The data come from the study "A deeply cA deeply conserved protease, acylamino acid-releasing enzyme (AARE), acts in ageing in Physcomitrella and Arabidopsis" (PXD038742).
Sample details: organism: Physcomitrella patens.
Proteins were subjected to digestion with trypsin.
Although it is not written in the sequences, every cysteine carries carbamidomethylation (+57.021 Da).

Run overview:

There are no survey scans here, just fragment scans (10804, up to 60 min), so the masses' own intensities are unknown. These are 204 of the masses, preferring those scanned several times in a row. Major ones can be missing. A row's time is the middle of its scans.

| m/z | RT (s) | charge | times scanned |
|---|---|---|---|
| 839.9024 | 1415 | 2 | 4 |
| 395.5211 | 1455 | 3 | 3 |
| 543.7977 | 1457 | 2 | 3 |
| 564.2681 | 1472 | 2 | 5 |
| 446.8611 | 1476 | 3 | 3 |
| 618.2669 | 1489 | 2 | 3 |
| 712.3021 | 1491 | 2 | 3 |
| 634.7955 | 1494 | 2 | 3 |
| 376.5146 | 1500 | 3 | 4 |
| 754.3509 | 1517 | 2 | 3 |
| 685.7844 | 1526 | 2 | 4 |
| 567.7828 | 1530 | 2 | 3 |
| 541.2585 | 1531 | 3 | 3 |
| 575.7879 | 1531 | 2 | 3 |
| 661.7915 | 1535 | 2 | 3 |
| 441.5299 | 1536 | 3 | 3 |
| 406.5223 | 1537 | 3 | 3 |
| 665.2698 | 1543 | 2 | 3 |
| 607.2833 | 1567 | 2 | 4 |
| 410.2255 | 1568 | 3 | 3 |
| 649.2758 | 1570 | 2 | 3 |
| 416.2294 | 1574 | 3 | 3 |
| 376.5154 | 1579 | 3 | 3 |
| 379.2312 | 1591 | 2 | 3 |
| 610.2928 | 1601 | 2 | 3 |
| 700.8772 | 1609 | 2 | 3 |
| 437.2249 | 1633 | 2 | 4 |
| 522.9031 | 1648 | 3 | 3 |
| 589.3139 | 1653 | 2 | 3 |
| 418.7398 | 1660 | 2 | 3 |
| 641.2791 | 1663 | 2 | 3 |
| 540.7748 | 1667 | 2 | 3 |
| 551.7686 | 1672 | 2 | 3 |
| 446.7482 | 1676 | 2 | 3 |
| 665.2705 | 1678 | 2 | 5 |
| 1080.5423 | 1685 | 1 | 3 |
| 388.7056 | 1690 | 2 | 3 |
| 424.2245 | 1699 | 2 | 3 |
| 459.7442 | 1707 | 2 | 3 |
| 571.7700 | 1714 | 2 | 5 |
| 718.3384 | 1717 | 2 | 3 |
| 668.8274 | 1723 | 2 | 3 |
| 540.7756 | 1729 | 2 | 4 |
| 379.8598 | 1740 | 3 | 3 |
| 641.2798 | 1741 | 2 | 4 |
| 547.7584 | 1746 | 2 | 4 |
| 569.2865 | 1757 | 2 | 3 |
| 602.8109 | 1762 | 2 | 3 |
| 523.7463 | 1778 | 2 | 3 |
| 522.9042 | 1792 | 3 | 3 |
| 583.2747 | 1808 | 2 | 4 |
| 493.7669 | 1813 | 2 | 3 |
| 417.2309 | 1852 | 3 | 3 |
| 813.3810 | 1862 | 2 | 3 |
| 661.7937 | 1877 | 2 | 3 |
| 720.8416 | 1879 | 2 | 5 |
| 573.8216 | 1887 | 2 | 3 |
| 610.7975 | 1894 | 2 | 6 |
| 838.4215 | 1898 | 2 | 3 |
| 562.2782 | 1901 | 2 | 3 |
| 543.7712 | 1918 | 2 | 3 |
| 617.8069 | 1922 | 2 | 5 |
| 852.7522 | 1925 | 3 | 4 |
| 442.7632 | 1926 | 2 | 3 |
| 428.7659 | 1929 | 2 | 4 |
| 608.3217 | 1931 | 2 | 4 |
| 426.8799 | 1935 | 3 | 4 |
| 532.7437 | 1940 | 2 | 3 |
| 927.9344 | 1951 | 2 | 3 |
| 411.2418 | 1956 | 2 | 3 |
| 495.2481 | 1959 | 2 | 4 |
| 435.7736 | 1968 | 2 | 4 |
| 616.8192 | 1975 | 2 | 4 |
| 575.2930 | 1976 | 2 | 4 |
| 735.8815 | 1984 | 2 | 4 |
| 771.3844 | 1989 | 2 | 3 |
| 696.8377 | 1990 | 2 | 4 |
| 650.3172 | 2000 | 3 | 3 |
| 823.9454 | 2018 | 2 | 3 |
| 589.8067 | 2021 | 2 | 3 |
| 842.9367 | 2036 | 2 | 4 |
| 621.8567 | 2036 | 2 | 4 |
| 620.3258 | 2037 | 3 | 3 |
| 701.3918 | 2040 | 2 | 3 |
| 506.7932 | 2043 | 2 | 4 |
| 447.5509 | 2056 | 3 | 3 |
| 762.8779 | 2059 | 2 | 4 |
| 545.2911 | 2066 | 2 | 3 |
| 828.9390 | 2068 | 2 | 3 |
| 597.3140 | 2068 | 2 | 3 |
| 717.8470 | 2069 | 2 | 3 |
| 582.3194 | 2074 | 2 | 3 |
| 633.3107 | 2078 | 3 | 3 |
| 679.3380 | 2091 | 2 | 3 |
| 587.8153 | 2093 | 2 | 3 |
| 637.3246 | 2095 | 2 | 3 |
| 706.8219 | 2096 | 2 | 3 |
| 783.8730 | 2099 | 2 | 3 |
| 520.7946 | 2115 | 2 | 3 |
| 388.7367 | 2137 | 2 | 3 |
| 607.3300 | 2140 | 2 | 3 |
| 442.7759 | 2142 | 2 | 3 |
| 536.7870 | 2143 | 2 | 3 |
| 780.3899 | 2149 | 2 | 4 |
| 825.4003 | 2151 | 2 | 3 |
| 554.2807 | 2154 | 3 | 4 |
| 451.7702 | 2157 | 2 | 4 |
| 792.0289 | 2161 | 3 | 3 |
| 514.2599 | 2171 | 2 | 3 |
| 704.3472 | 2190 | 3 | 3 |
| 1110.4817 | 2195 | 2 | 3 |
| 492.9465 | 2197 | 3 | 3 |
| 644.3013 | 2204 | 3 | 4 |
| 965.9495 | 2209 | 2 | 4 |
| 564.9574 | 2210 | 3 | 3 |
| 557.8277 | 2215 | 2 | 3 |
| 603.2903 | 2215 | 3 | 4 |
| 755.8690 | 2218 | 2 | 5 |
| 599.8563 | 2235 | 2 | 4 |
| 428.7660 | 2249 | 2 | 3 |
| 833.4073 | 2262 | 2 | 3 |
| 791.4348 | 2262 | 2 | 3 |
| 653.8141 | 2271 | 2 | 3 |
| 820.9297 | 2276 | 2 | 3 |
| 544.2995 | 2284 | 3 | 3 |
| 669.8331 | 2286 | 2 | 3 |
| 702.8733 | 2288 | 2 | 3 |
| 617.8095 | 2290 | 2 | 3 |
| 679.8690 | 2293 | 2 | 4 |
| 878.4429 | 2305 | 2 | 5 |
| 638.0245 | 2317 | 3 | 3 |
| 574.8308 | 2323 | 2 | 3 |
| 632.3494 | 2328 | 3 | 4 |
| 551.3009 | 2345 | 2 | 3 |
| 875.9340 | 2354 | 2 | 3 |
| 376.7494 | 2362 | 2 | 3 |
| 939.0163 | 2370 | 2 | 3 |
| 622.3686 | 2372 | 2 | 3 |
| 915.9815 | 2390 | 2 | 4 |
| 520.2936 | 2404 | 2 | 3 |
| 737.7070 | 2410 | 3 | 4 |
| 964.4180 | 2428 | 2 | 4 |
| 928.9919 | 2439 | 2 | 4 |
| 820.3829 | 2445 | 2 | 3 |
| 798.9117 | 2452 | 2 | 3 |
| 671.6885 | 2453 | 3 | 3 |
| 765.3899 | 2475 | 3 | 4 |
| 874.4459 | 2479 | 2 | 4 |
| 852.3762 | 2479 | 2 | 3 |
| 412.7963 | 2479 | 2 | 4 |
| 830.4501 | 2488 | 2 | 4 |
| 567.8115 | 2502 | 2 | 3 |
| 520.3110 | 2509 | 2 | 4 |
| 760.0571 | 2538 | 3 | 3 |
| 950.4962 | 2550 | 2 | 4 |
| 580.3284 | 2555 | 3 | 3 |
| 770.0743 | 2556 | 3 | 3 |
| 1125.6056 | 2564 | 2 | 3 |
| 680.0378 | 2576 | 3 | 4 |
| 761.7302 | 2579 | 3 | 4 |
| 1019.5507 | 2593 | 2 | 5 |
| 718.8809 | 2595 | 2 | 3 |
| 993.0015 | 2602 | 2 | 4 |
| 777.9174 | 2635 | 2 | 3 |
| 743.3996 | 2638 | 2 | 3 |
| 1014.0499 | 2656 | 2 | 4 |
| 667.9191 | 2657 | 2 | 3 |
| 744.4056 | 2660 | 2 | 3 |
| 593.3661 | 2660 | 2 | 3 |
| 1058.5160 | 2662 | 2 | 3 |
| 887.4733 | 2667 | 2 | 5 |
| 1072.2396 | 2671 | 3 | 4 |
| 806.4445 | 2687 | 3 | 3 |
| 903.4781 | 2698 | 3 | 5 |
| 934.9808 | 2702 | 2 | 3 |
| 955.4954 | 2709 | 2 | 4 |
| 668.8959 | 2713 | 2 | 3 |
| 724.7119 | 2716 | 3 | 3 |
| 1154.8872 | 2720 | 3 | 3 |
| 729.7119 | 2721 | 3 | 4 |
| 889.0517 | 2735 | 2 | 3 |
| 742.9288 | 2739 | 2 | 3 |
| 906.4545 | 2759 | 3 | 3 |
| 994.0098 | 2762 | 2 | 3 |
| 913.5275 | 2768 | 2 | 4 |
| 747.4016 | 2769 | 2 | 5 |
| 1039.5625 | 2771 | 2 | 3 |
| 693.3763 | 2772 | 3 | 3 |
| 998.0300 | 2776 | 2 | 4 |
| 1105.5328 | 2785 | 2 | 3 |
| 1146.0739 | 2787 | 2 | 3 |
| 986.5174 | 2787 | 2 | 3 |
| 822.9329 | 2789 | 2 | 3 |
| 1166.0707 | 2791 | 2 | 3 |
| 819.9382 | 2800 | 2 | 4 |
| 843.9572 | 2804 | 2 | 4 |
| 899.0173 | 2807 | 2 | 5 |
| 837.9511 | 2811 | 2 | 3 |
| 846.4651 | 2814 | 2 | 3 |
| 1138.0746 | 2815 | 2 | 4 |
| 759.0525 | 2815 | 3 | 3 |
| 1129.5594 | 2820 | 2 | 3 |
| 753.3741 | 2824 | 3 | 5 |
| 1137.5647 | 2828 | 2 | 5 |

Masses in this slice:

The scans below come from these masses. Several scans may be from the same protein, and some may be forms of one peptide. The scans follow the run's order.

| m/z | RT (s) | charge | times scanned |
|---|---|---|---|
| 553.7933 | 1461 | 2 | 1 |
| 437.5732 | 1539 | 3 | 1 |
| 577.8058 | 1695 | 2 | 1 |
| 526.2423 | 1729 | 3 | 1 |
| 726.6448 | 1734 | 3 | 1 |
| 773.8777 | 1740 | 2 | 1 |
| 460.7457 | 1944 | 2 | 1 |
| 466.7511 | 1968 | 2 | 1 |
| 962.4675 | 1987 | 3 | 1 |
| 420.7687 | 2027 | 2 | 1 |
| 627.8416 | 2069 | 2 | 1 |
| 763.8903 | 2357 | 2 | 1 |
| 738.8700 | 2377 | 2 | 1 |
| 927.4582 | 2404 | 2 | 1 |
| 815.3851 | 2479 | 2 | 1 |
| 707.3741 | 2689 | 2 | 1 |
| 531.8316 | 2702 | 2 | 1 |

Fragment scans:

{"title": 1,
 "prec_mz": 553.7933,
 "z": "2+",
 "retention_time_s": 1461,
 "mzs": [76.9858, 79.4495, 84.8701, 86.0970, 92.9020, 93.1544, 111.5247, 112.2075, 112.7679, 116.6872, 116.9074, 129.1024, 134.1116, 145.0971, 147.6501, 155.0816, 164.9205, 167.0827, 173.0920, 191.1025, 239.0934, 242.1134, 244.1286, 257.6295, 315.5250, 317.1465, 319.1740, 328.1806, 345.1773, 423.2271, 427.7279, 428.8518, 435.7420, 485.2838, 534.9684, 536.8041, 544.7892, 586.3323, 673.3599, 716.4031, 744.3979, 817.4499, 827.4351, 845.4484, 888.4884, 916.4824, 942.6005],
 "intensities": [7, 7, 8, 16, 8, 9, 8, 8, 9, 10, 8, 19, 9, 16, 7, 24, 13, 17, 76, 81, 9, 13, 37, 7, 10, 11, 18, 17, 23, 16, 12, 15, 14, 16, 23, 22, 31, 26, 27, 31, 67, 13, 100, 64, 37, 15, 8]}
Peak annotations:
191.1025  y2 +TA
485.2838  b5
586.3323  b6 +T
673.3599  b7 +S
744.3979  b8 +A
845.4484  b9 +T
423.2271  b9++
916.4824  b10 +A
173.0920  y2-H2O
244.1286  y3-H2O
345.1773  y4-H2O
328.1806  b7-H2O++
827.4351  b9-H2O
716.4031  a8
817.4499  a9
888.4884  a10
544.7892  precursor-H2O++
317.1465  internal SGAT
86.0970  imm L/I
Sequence: LRSGATSATATA
Probability correct: 0.99
Also possible: none close
Source protein: Uncharacterized protein (PHYPA_014647, A0A2K1JTM7, Physcomitrium patens)

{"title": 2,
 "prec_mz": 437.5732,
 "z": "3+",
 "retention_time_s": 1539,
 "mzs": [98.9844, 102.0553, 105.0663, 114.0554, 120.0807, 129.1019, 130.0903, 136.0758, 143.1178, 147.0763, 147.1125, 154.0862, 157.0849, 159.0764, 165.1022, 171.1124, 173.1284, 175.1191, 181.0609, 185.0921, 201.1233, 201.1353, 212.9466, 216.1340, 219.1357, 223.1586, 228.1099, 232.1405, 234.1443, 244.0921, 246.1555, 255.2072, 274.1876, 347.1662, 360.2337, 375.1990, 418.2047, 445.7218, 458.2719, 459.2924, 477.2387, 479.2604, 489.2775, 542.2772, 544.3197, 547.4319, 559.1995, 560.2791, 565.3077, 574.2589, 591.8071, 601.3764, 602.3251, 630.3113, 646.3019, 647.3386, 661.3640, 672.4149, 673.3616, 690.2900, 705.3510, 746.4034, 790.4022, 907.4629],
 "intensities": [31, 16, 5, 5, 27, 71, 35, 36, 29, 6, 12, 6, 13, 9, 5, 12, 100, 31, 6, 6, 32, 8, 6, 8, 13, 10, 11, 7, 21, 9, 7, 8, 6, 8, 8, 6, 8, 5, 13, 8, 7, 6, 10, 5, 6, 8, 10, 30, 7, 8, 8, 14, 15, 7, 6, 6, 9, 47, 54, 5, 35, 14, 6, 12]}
Peak annotations:
147.1125  y1 +K
234.1443  y2 +S
647.3386  y6
746.4034  y7 +V
542.2772  y10++ +EAH
591.8071  y11++ +V
565.3077  b5
907.4629  b8 +VQD
129.1019  y1-H2O
216.1340  y2-H2O
630.3113  y6-NH3
445.7218  b8-NH3++
102.0553  imm E
Sequence: KVEAHVQDAVSK
Probability correct: 0.90
Also possible: none close
Source protein: Succinate-semialdehyde dehydrogenase (LOC112283934, A9TPC4, Physcomitrium patens)

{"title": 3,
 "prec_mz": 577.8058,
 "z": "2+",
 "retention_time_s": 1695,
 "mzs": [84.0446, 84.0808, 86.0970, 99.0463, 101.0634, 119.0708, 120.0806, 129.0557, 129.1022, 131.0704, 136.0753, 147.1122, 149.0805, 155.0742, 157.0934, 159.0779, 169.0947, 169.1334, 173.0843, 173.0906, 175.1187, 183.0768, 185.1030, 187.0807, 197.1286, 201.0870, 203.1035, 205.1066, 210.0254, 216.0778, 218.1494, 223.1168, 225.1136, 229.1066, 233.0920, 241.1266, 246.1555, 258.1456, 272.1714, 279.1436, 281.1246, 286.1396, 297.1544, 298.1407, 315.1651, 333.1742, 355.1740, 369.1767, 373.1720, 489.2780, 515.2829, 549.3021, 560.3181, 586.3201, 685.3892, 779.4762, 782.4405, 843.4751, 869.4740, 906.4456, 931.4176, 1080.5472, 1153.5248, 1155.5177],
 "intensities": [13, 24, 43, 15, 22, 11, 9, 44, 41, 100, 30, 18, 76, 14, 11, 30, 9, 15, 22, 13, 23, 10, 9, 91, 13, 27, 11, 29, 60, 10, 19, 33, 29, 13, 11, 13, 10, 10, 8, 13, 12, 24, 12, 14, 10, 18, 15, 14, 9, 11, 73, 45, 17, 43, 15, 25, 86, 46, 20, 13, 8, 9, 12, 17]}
Peak annotations:
147.1122  y1 +K
218.1494  y2 +A
515.2829  y5 +PAE
586.3201  y6 +A
685.3892  y7 +V
782.4405  y8 +P
869.4740  y9 +S
286.1396  b3 +GEV
373.1720  b4 +S
129.1022  y1-H2O
159.0779  a2
258.1456  a3
298.1407  internal PAE
369.1767  internal APAE
84.0446  imm E-H2O
84.0808  imm K-NH3
Sequence: GEVSPVAPAEAK
Probability correct: 0.99
Also possible: none close
Source protein: HTH La-type RNA-binding domain-containing protein (LOC112288780, A0A2K1JW63, Physcomitrium patens)

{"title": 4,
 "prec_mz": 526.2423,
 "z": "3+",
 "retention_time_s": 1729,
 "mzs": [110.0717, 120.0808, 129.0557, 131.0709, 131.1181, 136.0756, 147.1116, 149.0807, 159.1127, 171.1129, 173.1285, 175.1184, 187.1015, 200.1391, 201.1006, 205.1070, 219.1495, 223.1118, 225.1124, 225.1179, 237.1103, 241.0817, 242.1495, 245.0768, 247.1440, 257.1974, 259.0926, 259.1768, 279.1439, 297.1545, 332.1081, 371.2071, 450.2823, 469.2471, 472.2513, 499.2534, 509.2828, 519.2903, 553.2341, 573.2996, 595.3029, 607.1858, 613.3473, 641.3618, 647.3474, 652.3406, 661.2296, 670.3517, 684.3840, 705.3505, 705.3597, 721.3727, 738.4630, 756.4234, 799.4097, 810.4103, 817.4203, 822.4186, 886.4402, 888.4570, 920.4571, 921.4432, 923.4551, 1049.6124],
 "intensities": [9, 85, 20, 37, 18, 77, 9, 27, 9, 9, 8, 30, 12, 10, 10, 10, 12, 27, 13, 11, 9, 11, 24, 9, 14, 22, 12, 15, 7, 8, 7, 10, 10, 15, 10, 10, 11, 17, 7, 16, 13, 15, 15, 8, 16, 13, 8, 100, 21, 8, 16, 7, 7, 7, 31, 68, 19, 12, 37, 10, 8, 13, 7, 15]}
Peak annotations:
147.1116  y1 +K
371.2071  y3 +HS
472.2513  y4 +T
573.2996  y5 +T
670.3517  y6 +P
817.4203  y7 +F
888.4570  y8 +A
652.3406  y6-H2O
799.4097  y7-H2O
159.1127  a2
332.1081  internal SDE
110.0717  imm H
120.0808  imm F
Sequence: VSDEEEAFPTTHSK
Probability correct: 0.99
Also possible: none close
Source protein: Formamidopyrimidine-DNA glycosylase catalytic domain-containing protein (LOC112276680, A0A2K1IHH8, Physcomitrium patens)

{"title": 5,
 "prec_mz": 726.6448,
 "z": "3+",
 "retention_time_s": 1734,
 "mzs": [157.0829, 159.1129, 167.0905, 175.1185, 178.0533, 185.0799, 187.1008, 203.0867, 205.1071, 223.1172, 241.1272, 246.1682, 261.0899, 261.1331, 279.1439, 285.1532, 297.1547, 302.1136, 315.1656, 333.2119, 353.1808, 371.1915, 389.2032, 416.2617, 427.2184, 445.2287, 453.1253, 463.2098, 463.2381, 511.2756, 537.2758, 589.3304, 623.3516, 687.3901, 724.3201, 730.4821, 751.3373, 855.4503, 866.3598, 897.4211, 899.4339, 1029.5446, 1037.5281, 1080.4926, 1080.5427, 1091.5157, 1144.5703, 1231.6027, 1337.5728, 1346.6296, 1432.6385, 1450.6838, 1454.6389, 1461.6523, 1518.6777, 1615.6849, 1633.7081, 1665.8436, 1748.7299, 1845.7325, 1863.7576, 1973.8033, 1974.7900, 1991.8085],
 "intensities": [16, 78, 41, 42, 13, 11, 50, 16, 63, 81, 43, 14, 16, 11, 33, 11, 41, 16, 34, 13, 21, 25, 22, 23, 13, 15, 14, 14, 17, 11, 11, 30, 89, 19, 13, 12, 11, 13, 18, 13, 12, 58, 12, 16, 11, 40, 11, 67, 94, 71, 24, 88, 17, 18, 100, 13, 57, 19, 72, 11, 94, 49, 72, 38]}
Peak annotations:
175.1185  y1 +R
416.2617  y3 +LQ
687.3901  y5 +RD
1029.5446  y8 +IND
1144.5703  y9 +D
1231.6027  y10 +S
1346.6296  y11 +D
1461.6523  y12 +D
1518.6777  y13 +G
1633.7081  y14 +D
1748.7299  y15 +D
1863.7576  y16 +D
1991.8085  y17 +Q
315.1656  b3 +SVQ
899.4339  y7-NH3
1615.6849  y14-H2O
866.3598  y15-NH3++
1845.7325  y16-H2O
1973.8033  y17-H2O
1974.7900  y17-NH3
297.1547  b3-H2O
159.1129  a2
Sequence: SVQDDDGDDSDINDRDLQR
Probability correct: 0.99
Also possible: none close
Source protein: HTH La-type RNA-binding domain-containing protein (LOC112288780, A0A2K1JW63, Physcomitrium patens)

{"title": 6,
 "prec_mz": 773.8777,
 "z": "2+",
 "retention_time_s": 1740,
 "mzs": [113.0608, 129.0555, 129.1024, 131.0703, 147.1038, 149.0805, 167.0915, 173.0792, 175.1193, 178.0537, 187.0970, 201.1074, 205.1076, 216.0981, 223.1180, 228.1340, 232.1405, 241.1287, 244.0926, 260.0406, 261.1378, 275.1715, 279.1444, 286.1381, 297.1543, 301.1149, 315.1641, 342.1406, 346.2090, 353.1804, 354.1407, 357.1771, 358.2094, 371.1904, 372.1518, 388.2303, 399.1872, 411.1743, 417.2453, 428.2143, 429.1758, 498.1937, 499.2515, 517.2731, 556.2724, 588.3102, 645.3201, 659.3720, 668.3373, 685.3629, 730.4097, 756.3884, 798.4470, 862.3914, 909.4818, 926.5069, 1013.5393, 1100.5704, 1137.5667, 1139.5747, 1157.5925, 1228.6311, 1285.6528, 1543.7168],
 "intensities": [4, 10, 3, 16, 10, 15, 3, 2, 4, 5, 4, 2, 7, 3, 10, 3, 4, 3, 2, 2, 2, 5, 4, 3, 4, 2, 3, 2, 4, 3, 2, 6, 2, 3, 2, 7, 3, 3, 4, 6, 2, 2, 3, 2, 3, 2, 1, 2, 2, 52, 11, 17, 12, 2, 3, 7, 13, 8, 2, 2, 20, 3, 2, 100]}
Peak annotations:
175.1193  y1 +R
232.1405  y2 +G
388.2303  y4 +GV
517.2731  y5 +E
588.3102  y6 +A
685.3629  y7 +P
798.4470  y8 +L
926.5069  y9 +Q
1013.5393  y10 +S
1100.5704  y11 +S
1157.5925  y12 +G
1228.6311  y13 +A
1285.6528  y14 +G
862.3914  b10
668.3373  y7-NH3
909.4818  y9-NH3
1139.5747  y12-H2O
244.0926  b3-H2O
301.1149  b4-H2O
372.1518  b5-H2O
429.1758  b6-H2O
216.0981  internal SGA
286.1381  internal EGV
357.1771  internal AEGV
Sequence: SSSGAGSSQLPAEGVGR
Probability correct: 0.99
Also possible: none close
Source protein: HTH La-type RNA-binding domain-containing protein (LOC112288780, A0A2K1JW63, Physcomitrium patens)

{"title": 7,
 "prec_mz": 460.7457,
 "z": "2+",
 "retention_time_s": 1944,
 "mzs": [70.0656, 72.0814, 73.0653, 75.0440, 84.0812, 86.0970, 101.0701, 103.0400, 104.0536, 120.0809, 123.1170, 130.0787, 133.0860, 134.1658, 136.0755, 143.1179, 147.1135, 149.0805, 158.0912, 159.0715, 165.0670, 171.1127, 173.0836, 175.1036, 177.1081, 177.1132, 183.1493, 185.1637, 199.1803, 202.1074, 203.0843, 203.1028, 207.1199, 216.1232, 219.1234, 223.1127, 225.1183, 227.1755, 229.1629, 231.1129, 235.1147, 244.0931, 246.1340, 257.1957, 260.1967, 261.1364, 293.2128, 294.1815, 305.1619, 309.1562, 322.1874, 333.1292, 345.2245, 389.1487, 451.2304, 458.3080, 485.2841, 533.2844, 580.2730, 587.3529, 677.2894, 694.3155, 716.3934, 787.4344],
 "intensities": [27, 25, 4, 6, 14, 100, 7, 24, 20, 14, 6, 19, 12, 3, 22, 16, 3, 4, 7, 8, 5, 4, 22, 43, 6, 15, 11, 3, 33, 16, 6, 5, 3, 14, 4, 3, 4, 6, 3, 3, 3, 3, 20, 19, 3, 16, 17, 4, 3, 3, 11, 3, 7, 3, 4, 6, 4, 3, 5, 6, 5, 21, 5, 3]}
Peak annotations:
322.1874  y2 +FR
451.2304  y3 +E
580.2730  y4 +E
694.3155  y5 +N
227.1755  b2 +LL
158.0912  y1-NH3
305.1619  y2-NH3
677.2894  y5-NH3
199.1803  a2
86.0970  imm L/I
120.0809  imm F
Sequence: LLNEEFR
Probability correct: 0.98
Also possible: none close
Source protein: HTH La-type RNA-binding domain-containing protein (LOC112288780, A0A2K1JW63, Physcomitrium patens)
Probably co-isolated: MAEELGLR, charge 2, m/z 459.74; its peaks: b2 203.0843, y3 345.2245, y4 458.3080, y5 587.3529, y6 716.3934, y7 787.4344

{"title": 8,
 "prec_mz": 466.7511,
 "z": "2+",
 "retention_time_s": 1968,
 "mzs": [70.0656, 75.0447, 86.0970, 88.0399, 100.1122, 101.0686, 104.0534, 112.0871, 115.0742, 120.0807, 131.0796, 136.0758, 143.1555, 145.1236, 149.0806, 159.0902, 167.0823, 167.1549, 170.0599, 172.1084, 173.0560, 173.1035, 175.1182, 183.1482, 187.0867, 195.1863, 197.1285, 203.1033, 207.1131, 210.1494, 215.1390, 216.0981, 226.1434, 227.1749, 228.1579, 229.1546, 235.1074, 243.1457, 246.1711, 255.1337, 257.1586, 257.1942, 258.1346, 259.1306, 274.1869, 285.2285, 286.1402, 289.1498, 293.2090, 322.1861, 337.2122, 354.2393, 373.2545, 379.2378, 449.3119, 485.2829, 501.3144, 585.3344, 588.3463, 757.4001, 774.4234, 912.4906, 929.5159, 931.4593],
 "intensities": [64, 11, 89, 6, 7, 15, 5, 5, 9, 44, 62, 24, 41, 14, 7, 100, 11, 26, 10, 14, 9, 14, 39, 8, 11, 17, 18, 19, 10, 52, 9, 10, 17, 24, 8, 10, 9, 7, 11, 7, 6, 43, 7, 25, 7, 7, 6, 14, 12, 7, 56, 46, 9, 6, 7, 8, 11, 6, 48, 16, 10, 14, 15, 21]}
Peak annotations:
175.1182  y1 +R
274.1869  y2 +V
373.2545  y3 +V
501.3144  y4 +Q
588.3463  y5 +S
774.4234  y6 +W
257.1586  y2-NH3
757.4001  y6-NH3
131.0796  a2
112.0871  imm R-NH3
159.0902  imm W
Sequence: SAWSQVVR
Probability correct: 0.99
Also possible: none close
Source protein: HTH La-type RNA-binding domain-containing protein (LOC112288780, A0A2K1JW63, Physcomitrium patens)

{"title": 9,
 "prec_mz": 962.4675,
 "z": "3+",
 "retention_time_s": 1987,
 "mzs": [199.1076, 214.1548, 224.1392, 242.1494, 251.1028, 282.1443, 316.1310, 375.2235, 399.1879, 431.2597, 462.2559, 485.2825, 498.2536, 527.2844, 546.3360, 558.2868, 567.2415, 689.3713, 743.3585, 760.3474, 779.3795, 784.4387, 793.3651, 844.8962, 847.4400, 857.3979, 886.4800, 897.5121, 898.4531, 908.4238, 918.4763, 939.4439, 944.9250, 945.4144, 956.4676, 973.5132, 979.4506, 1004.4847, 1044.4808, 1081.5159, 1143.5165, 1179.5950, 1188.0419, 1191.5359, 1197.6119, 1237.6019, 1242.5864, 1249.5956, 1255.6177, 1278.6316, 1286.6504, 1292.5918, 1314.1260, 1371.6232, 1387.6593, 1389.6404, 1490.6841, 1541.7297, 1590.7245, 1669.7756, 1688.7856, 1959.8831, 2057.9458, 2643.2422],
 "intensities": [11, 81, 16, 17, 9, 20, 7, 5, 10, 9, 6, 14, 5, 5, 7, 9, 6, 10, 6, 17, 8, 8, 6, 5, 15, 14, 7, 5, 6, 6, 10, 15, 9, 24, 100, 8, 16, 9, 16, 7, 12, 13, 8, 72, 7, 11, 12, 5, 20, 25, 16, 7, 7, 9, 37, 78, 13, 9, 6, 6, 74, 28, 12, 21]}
Peak annotations:
375.2235  y3 +KVE
462.2559  y4 +S
779.3795  y7 +SET
908.4238  y8 +E
979.4506  y9 +A
1191.5359  y11 +PD
1292.5918  y12 +T
1389.6404  y13 +P
1490.6841  y14 +T
1688.7856  y16 +PT
844.8962  y16++
242.1494  b2 +QI
1197.6119  b11
1371.6232  y13-H2O
224.1392  b2-H2O
1081.5159  b10-NH3
1179.5950  b11-H2O
214.1548  a2
956.4676  precursor-H2O+++
199.1076  internal PT
399.1879  internal PVSD
498.2536  internal PTTPT
527.2844  internal PVSDK
Sequence: QIPVSDKSENVPTTPTPDAESETSKVE
Probability correct: 0.90
Also possible: none close
Source protein: Cytochrome b5 heme-binding domain-containing protein (LOC112283751, A0A7I4FCB3, Physcomitrium patens)

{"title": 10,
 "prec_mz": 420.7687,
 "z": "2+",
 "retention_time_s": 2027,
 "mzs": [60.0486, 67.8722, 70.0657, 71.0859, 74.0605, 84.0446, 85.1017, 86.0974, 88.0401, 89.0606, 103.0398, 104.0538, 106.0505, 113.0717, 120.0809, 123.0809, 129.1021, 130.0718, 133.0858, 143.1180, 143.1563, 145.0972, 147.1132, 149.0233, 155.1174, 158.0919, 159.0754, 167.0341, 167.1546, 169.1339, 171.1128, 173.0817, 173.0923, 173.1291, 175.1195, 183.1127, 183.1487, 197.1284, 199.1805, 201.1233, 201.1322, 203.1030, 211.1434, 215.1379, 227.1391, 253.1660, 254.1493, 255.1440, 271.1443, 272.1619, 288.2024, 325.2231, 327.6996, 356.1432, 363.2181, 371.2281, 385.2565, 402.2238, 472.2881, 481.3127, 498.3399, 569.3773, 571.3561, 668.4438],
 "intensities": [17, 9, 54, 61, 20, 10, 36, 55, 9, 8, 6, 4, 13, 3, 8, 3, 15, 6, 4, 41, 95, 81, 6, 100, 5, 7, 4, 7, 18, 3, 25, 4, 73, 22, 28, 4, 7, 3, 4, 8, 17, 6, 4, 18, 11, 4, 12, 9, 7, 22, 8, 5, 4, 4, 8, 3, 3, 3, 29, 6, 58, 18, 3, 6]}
Peak annotations:
175.1195  y1 +R
288.2024  y2 +L
498.3399  y4 +PL
569.3773  y5 +A
668.4438  y6 +V
173.0923  b2 +TA
272.1619  b3 +V
158.0919  y1-NH3
481.3127  y4-NH3
254.1493  b3-H2O
74.0605  a1
145.0972  a2
70.0657  imm P
86.0974  imm L/I
Sequence: TAVAPLLR
Probability correct: 0.98
Also possible: none close
Source protein: Photosystem I reaction center subunit XI, chloroplastic (LOC112282532, A0A2K1KIF2, Physcomitrium patens)

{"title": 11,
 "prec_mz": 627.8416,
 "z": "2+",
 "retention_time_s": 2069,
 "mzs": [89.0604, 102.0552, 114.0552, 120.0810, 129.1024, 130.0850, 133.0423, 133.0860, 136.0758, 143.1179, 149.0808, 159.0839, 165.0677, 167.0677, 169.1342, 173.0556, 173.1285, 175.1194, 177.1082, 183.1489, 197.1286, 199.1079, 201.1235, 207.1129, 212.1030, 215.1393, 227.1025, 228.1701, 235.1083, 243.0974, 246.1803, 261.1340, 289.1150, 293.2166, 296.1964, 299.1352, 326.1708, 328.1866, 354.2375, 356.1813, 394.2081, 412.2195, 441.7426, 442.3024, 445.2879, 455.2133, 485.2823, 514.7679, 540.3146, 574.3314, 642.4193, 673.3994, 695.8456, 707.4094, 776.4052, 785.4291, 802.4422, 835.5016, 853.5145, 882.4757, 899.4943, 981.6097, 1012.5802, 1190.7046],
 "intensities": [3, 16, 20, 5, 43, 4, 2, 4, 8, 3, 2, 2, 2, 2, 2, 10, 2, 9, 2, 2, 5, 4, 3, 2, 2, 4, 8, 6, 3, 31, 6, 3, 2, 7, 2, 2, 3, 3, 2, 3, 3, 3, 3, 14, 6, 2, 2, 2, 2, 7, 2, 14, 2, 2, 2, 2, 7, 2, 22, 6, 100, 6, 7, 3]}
Peak annotations:
175.1194  y1 +R
445.2879  y4 +AAK
574.3314  y5 +E
673.3994  y6 +V
802.4422  y7 +E
899.4943  y8 +P
1012.5802  y9 +L
114.0552  b1 +(+42.01)-A
243.0974  b2 +E
356.1813  b3 +L
882.4757  y8-NH3
441.7426  y8-NH3++
328.1866  a3
199.1079  internal PE-CO
227.1025  internal PE
326.1708  internal PEV
455.2133  internal PEVE
102.0552  imm E
Sequence: (+42.01)-AELPEVEAAKR
Probability correct: 0.90
Also possible: none close
Source protein: Formamidopyrimidine-DNA glycosylase catalytic domain-containing protein (LOC112276680, A0A2K1IHH8, Physcomitrium patens)

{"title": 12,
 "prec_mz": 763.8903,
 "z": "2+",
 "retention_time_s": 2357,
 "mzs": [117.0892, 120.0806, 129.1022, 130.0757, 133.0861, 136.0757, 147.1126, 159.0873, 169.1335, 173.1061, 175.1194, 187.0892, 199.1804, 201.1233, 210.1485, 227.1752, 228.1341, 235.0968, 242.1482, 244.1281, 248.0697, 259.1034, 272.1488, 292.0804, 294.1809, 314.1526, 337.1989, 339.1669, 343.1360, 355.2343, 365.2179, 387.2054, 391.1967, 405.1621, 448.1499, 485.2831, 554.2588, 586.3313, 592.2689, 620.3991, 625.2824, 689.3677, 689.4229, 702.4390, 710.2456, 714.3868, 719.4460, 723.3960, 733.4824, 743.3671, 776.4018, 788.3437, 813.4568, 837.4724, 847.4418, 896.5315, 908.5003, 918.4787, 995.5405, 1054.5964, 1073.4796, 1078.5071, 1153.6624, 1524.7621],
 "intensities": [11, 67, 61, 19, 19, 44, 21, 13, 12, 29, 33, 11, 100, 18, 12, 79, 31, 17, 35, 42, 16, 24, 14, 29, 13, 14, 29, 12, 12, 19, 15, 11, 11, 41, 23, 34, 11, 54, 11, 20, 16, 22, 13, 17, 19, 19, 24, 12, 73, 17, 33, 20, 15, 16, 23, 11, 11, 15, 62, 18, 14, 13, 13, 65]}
Peak annotations:
625.2824  y5
788.3437  y6 +Y
1073.4796  y9 +DGI
227.1752  b2 +IL
592.2689  y10-H2O++
199.1804  a2
391.1967  internal DKF
554.2588  internal YDKF
120.0806  imm F
136.0757  imm Y
Sequence: ILVQDGIYDKFSE
Probability correct: 0.80
Also possible: none close
Source protein: Succinate-semialdehyde dehydrogenase (LOC112283934, A9TPC4, Physcomitrium patens), if the peptide is right

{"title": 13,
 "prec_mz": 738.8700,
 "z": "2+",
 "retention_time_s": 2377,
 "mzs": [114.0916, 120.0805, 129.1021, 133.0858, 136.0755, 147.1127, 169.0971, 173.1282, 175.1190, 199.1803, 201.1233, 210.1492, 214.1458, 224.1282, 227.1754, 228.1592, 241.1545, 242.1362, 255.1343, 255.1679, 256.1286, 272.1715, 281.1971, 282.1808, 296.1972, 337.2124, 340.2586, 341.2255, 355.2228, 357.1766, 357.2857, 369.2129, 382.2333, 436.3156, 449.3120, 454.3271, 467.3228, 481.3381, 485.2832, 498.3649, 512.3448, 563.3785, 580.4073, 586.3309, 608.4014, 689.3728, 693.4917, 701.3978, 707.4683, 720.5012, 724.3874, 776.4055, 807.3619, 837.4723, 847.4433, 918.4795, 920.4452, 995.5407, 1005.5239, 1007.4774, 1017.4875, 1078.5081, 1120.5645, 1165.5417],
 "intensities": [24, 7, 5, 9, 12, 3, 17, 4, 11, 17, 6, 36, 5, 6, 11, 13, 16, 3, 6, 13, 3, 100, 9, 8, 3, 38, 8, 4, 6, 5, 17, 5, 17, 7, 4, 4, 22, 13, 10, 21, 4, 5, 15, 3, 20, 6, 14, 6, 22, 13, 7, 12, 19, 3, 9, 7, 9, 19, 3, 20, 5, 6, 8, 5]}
Peak annotations:
175.1190  y1 +R
272.1715  y2 +P
807.3619  y7
920.4452  y8 +L
1007.4774  y9 +S
1120.5645  y10 +L
357.1766  b4
256.1286  internal SPA
282.1808  internal PAL
369.2129  internal SPAL
120.0805  imm F
Sequence: TSPALSLGTFDDPR
Probability correct: 0.90
Also possible: none close
Source protein: Uncharacterized protein (LOC112278946, A9TVK0, Physcomitrium patens)

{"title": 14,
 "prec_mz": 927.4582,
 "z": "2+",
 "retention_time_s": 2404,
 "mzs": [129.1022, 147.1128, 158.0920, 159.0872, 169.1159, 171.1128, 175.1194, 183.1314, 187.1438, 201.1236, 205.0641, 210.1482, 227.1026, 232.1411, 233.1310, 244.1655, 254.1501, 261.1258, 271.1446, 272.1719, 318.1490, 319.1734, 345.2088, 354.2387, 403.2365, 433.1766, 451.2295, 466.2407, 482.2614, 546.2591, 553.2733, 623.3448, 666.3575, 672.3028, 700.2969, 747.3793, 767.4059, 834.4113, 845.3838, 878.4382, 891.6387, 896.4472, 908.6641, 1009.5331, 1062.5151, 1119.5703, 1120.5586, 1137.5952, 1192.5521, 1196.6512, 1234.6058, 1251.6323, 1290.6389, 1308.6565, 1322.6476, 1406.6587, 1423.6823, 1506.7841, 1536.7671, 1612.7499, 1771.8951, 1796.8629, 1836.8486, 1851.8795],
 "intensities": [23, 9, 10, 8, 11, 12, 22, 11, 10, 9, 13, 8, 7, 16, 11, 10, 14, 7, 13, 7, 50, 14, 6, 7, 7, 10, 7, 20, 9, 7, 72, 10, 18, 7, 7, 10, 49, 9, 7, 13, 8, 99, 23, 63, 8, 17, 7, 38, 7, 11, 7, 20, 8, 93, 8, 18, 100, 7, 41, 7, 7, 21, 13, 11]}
Peak annotations:
175.1194  y1 +R
232.1411  y2 +G
319.1734  y3 +S
466.2407  y4 +F
553.2733  y5 +S
666.3575  y6 +I
767.4059  y7 +T
896.4472  y8 +E
1009.5331  y9 +I
1137.5952  y10 +Q
1251.6323  y11 +N
1308.6565  y12 +G
1423.6823  y13 +D
1536.7671  y14 +I
171.1128  b2 +LG
318.1490  b3 +M(+15.99)
546.2591  b5 +ID
845.3838  b8 +GNQ
158.0920  y1-NH3
878.4382  y8-H2O
1120.5586  y10-NH3
1234.6058  y11-NH3
1290.6389  y12-H2O
1406.6587  y13-NH3
254.1501  b3-CH4SO
482.2614  b5-CH4SO
700.2969  b7-NH3
201.1236  internal IS
205.0641  internal GM(+15.99)
233.1310  internal M(+15.99)I-CO
261.1258  internal M(+15.99)I
433.1766  internal GM(+15.99)ID
Sequence: LGM(+15.99)IDGNQIETISFSGR
Probability correct: 0.99
Also possible: none close
Source protein: Formamidopyrimidine-DNA glycosylase catalytic domain-containing protein (LOC112276680, A0A2K1IHH8, Physcomitrium patens)

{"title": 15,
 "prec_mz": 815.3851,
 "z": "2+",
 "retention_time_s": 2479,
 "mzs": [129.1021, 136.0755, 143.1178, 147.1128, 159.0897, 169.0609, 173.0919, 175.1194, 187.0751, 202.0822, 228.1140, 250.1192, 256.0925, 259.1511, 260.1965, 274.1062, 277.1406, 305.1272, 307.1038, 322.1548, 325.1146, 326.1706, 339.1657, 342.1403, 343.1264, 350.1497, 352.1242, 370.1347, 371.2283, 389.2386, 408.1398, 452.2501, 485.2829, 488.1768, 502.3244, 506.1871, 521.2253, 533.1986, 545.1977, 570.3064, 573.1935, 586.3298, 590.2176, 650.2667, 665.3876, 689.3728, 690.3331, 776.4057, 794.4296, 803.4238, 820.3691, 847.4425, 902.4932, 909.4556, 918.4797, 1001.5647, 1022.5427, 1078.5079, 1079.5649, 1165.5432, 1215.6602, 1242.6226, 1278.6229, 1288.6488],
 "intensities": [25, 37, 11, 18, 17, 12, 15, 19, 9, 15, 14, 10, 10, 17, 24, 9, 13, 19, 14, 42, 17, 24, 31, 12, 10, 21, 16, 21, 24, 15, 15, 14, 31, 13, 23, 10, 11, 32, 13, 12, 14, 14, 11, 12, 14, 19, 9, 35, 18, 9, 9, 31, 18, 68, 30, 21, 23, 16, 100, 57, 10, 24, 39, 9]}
Peak annotations:
147.1128  y1 +K
260.1965  y2 +L
389.2386  y3 +E
502.3244  y4 +L
665.3876  y5 +Y
794.4296  y6 +E
909.4556  y7 +D
1022.5427  y8 +I
1079.5649  y9 +G
1242.6226  y10 +Y
274.1062  b3 +EGS
129.1021  y1-H2O
371.2283  y3-H2O
169.0609  b2-H2O
256.0925  b3-H2O
370.1347  b4-H2O
533.1986  b5-H2O
590.2176  b6-H2O
408.1398  internal DEY
521.2253  internal IDEY
136.0755  imm Y
Sequence: EGSNYGIDEYLELK
Probability correct: 0.99
Also possible: none close
Source protein: Succinate-semialdehyde dehydrogenase (LOC112283934, A9TPC4, Physcomitrium patens)
Probably co-isolated: DSPLDVVVINDTGGVK, charge 2, m/z 814.43; its peaks: y8 803.4238, y9 902.4932, y10 1001.5647, y12 1215.6602

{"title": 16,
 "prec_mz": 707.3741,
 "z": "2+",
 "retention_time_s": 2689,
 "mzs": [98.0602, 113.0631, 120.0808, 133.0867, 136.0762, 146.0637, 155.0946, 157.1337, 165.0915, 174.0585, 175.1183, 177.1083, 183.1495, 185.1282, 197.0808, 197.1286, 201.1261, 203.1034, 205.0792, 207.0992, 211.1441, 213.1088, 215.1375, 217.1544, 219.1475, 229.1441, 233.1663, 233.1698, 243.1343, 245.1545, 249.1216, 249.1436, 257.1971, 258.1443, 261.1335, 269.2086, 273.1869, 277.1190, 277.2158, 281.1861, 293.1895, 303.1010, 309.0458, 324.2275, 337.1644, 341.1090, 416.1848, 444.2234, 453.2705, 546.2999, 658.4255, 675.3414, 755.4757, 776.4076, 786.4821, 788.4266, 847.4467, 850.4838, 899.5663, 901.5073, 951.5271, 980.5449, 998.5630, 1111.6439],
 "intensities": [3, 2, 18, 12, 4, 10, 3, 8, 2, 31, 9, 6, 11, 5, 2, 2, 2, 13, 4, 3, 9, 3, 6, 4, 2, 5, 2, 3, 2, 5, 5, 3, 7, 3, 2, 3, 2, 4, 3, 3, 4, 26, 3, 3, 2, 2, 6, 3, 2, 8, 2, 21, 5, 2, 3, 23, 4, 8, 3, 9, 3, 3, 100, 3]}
Peak annotations:
175.1183  y1 +R
546.2999  y5
675.3414  y6 +E
788.4266  y7 +L
901.5073  y8 +L
998.5630  y9 +P
1111.6439  y10 +L
174.0585  b1 +(+42.01)-M
303.1010  b2 +E
416.1848  b3 +L
980.5449  y9-H2O
146.0637  a1
183.1495  internal LP-CO
211.1441  internal LP
215.1375  internal EL-CO
243.1343  internal EL
258.1443  internal SAV
324.2275  internal LPL
453.2705  internal ELPL
Sequence: (+42.01)-MELPLLENSAVR
Probability correct: 0.99
Also possible: none close
Source protein: Uncharacterized protein (LOC112289117, A0A2K1JWG8, Physcomitrium patens)

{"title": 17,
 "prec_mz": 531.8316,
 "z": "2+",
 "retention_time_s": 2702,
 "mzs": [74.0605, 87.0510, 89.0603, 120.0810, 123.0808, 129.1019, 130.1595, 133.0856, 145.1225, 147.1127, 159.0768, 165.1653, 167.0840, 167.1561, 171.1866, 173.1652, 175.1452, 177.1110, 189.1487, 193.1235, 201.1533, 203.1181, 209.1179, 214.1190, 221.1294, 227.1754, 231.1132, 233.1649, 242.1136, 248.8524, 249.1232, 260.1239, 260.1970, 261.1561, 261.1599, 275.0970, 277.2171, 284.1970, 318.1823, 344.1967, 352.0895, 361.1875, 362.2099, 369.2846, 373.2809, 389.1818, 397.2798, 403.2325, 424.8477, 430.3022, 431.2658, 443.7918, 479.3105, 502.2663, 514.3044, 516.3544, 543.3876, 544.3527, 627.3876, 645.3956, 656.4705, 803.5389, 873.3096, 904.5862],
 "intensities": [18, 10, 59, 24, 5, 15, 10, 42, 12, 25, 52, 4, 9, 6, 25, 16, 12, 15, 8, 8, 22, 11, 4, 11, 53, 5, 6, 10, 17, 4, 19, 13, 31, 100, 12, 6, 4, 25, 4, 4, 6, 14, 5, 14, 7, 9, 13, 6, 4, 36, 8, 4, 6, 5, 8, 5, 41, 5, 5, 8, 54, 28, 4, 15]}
Peak annotations:
147.1127  y1 +K
260.1970  y2 +L
373.2809  y3 +L
430.3022  y4 +G
543.3876  y5 +L
656.4705  y6 +L
803.5389  y7 +F
904.5862  y8 +T
159.0768  b2 +SA
260.1239  b3 +T
129.1019  y1-H2O
443.7918  y8-H2O++
479.3105  y9-H2O++
242.1136  b3-H2O
389.1818  b4-H2O
502.2663  b5-H2O
284.1970  internal LLG
344.1967  internal TFL-H2O
362.2099  internal TFL
397.2798  internal LLGL
431.2658  internal FLLG
74.0605  imm T
120.0810  imm F
Sequence: SATFLLGLLK
Probability correct: 0.99
Also possible: none close
Source protein: Uncharacterized protein (PHYPA_014647, A0A2K1JTM7, Physcomitrium patens)

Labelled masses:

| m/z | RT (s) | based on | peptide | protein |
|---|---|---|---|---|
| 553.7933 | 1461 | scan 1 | LRSGATSATATA | Uncharacterized protein (A0A2K1JTM7) |
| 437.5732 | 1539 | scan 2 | KVEAHVQDAVSK | Succinate-semialdehyde dehydrogenase (A9TPC4) |
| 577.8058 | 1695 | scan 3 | GEVSPVAPAEAK | HTH La-type RNA-binding domain-containing protein (A0A2K1JW63) |
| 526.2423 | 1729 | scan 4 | VSDEEEAFPTTHSK | Formamidopyrimidine-DNA glycosylase catalytic domain-containing protein (A0A2K1IHH8) |
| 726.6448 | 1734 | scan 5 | SVQDDDGDDSDINDRDLQR | HTH La-type RNA-binding domain-containing protein (A0A2K1JW63) |
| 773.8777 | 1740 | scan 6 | SSSGAGSSQLPAEGVGR | HTH La-type RNA-binding domain-containing protein (A0A2K1JW63) |
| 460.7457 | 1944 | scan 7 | LLNEEFR | HTH La-type RNA-binding domain-containing protein (A0A2K1JW63) |
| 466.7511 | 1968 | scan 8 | SAWSQVVR | HTH La-type RNA-binding domain-containing protein (A0A2K1JW63) |
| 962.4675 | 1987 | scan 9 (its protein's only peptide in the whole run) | QIPVSDKSENVPTTPTPDAESETSKVE | Cytochrome b5 heme-binding domain-containing protein (A0A7I4FCB3) (rests on one peptide) |
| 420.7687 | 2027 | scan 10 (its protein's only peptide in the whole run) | TAVAPLLR | Photosystem I reaction center subunit XI, chloroplastic (A0A2K1KIF2) (rests on one peptide) |
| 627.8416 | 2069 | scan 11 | (+42.01)-AELPEVEAAKR | Formamidopyrimidine-DNA glycosylase catalytic domain-containing protein (A0A2K1IHH8) |
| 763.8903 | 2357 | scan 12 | ILVQDGIYDKFSE (uncertain) | Succinate-semialdehyde dehydrogenase (A9TPC4), if the peptide is right |
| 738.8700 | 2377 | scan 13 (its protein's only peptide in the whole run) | TSPALSLGTFDDPR | Uncharacterized protein (A9TVK0) (rests on one peptide) |
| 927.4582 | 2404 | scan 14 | LGM(+15.99)IDGNQIETISFSGR | Formamidopyrimidine-DNA glycosylase catalytic domain-containing protein (A0A2K1IHH8) |
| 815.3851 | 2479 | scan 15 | EGSNYGIDEYLELK | Succinate-semialdehyde dehydrogenase (A9TPC4) |
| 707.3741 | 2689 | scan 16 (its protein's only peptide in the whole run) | (+42.01)-MELPLLENSAVR | Uncharacterized protein (A0A2K1JWG8) (rests on one peptide) |
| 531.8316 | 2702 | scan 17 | SATFLLGLLK | Uncharacterized protein (A0A2K1JTM7) |

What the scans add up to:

- Scans 1 and 17: 2 peptides of Uncharacterized protein (PHYPA_014647, A0A2K1JTM7, Physcomitrium patens). These scans cover residues 118-127 and 208-219 of its 219 residues.
- Scans 2 and 15: 2 peptides of Succinate-semialdehyde dehydrogenase (LOC112283934, A9TPC4, Physcomitrium patens). These scans cover residues 348-359 and 472-485 of its 498 residues. Scan 12 may belong here too.
- Scans 3, 5, 6, 7 and 8: 5 peptides of HTH La-type RNA-binding domain-containing protein (LOC112288780, A0A2K1JW63, Physcomitrium patens). These scans cover residues 33-52, 631-647, 807-825 and 1155-1161 of its 1201 residues.
- Scans 4, 11 and 14: 3 peptides of Formamidopyrimidine-DNA glycosylase catalytic domain-containing protein (LOC112276680, A0A2K1IHH8, Physcomitrium patens). These scans cover residues 2-12, 97-110 and 251-267 of its 518 residues.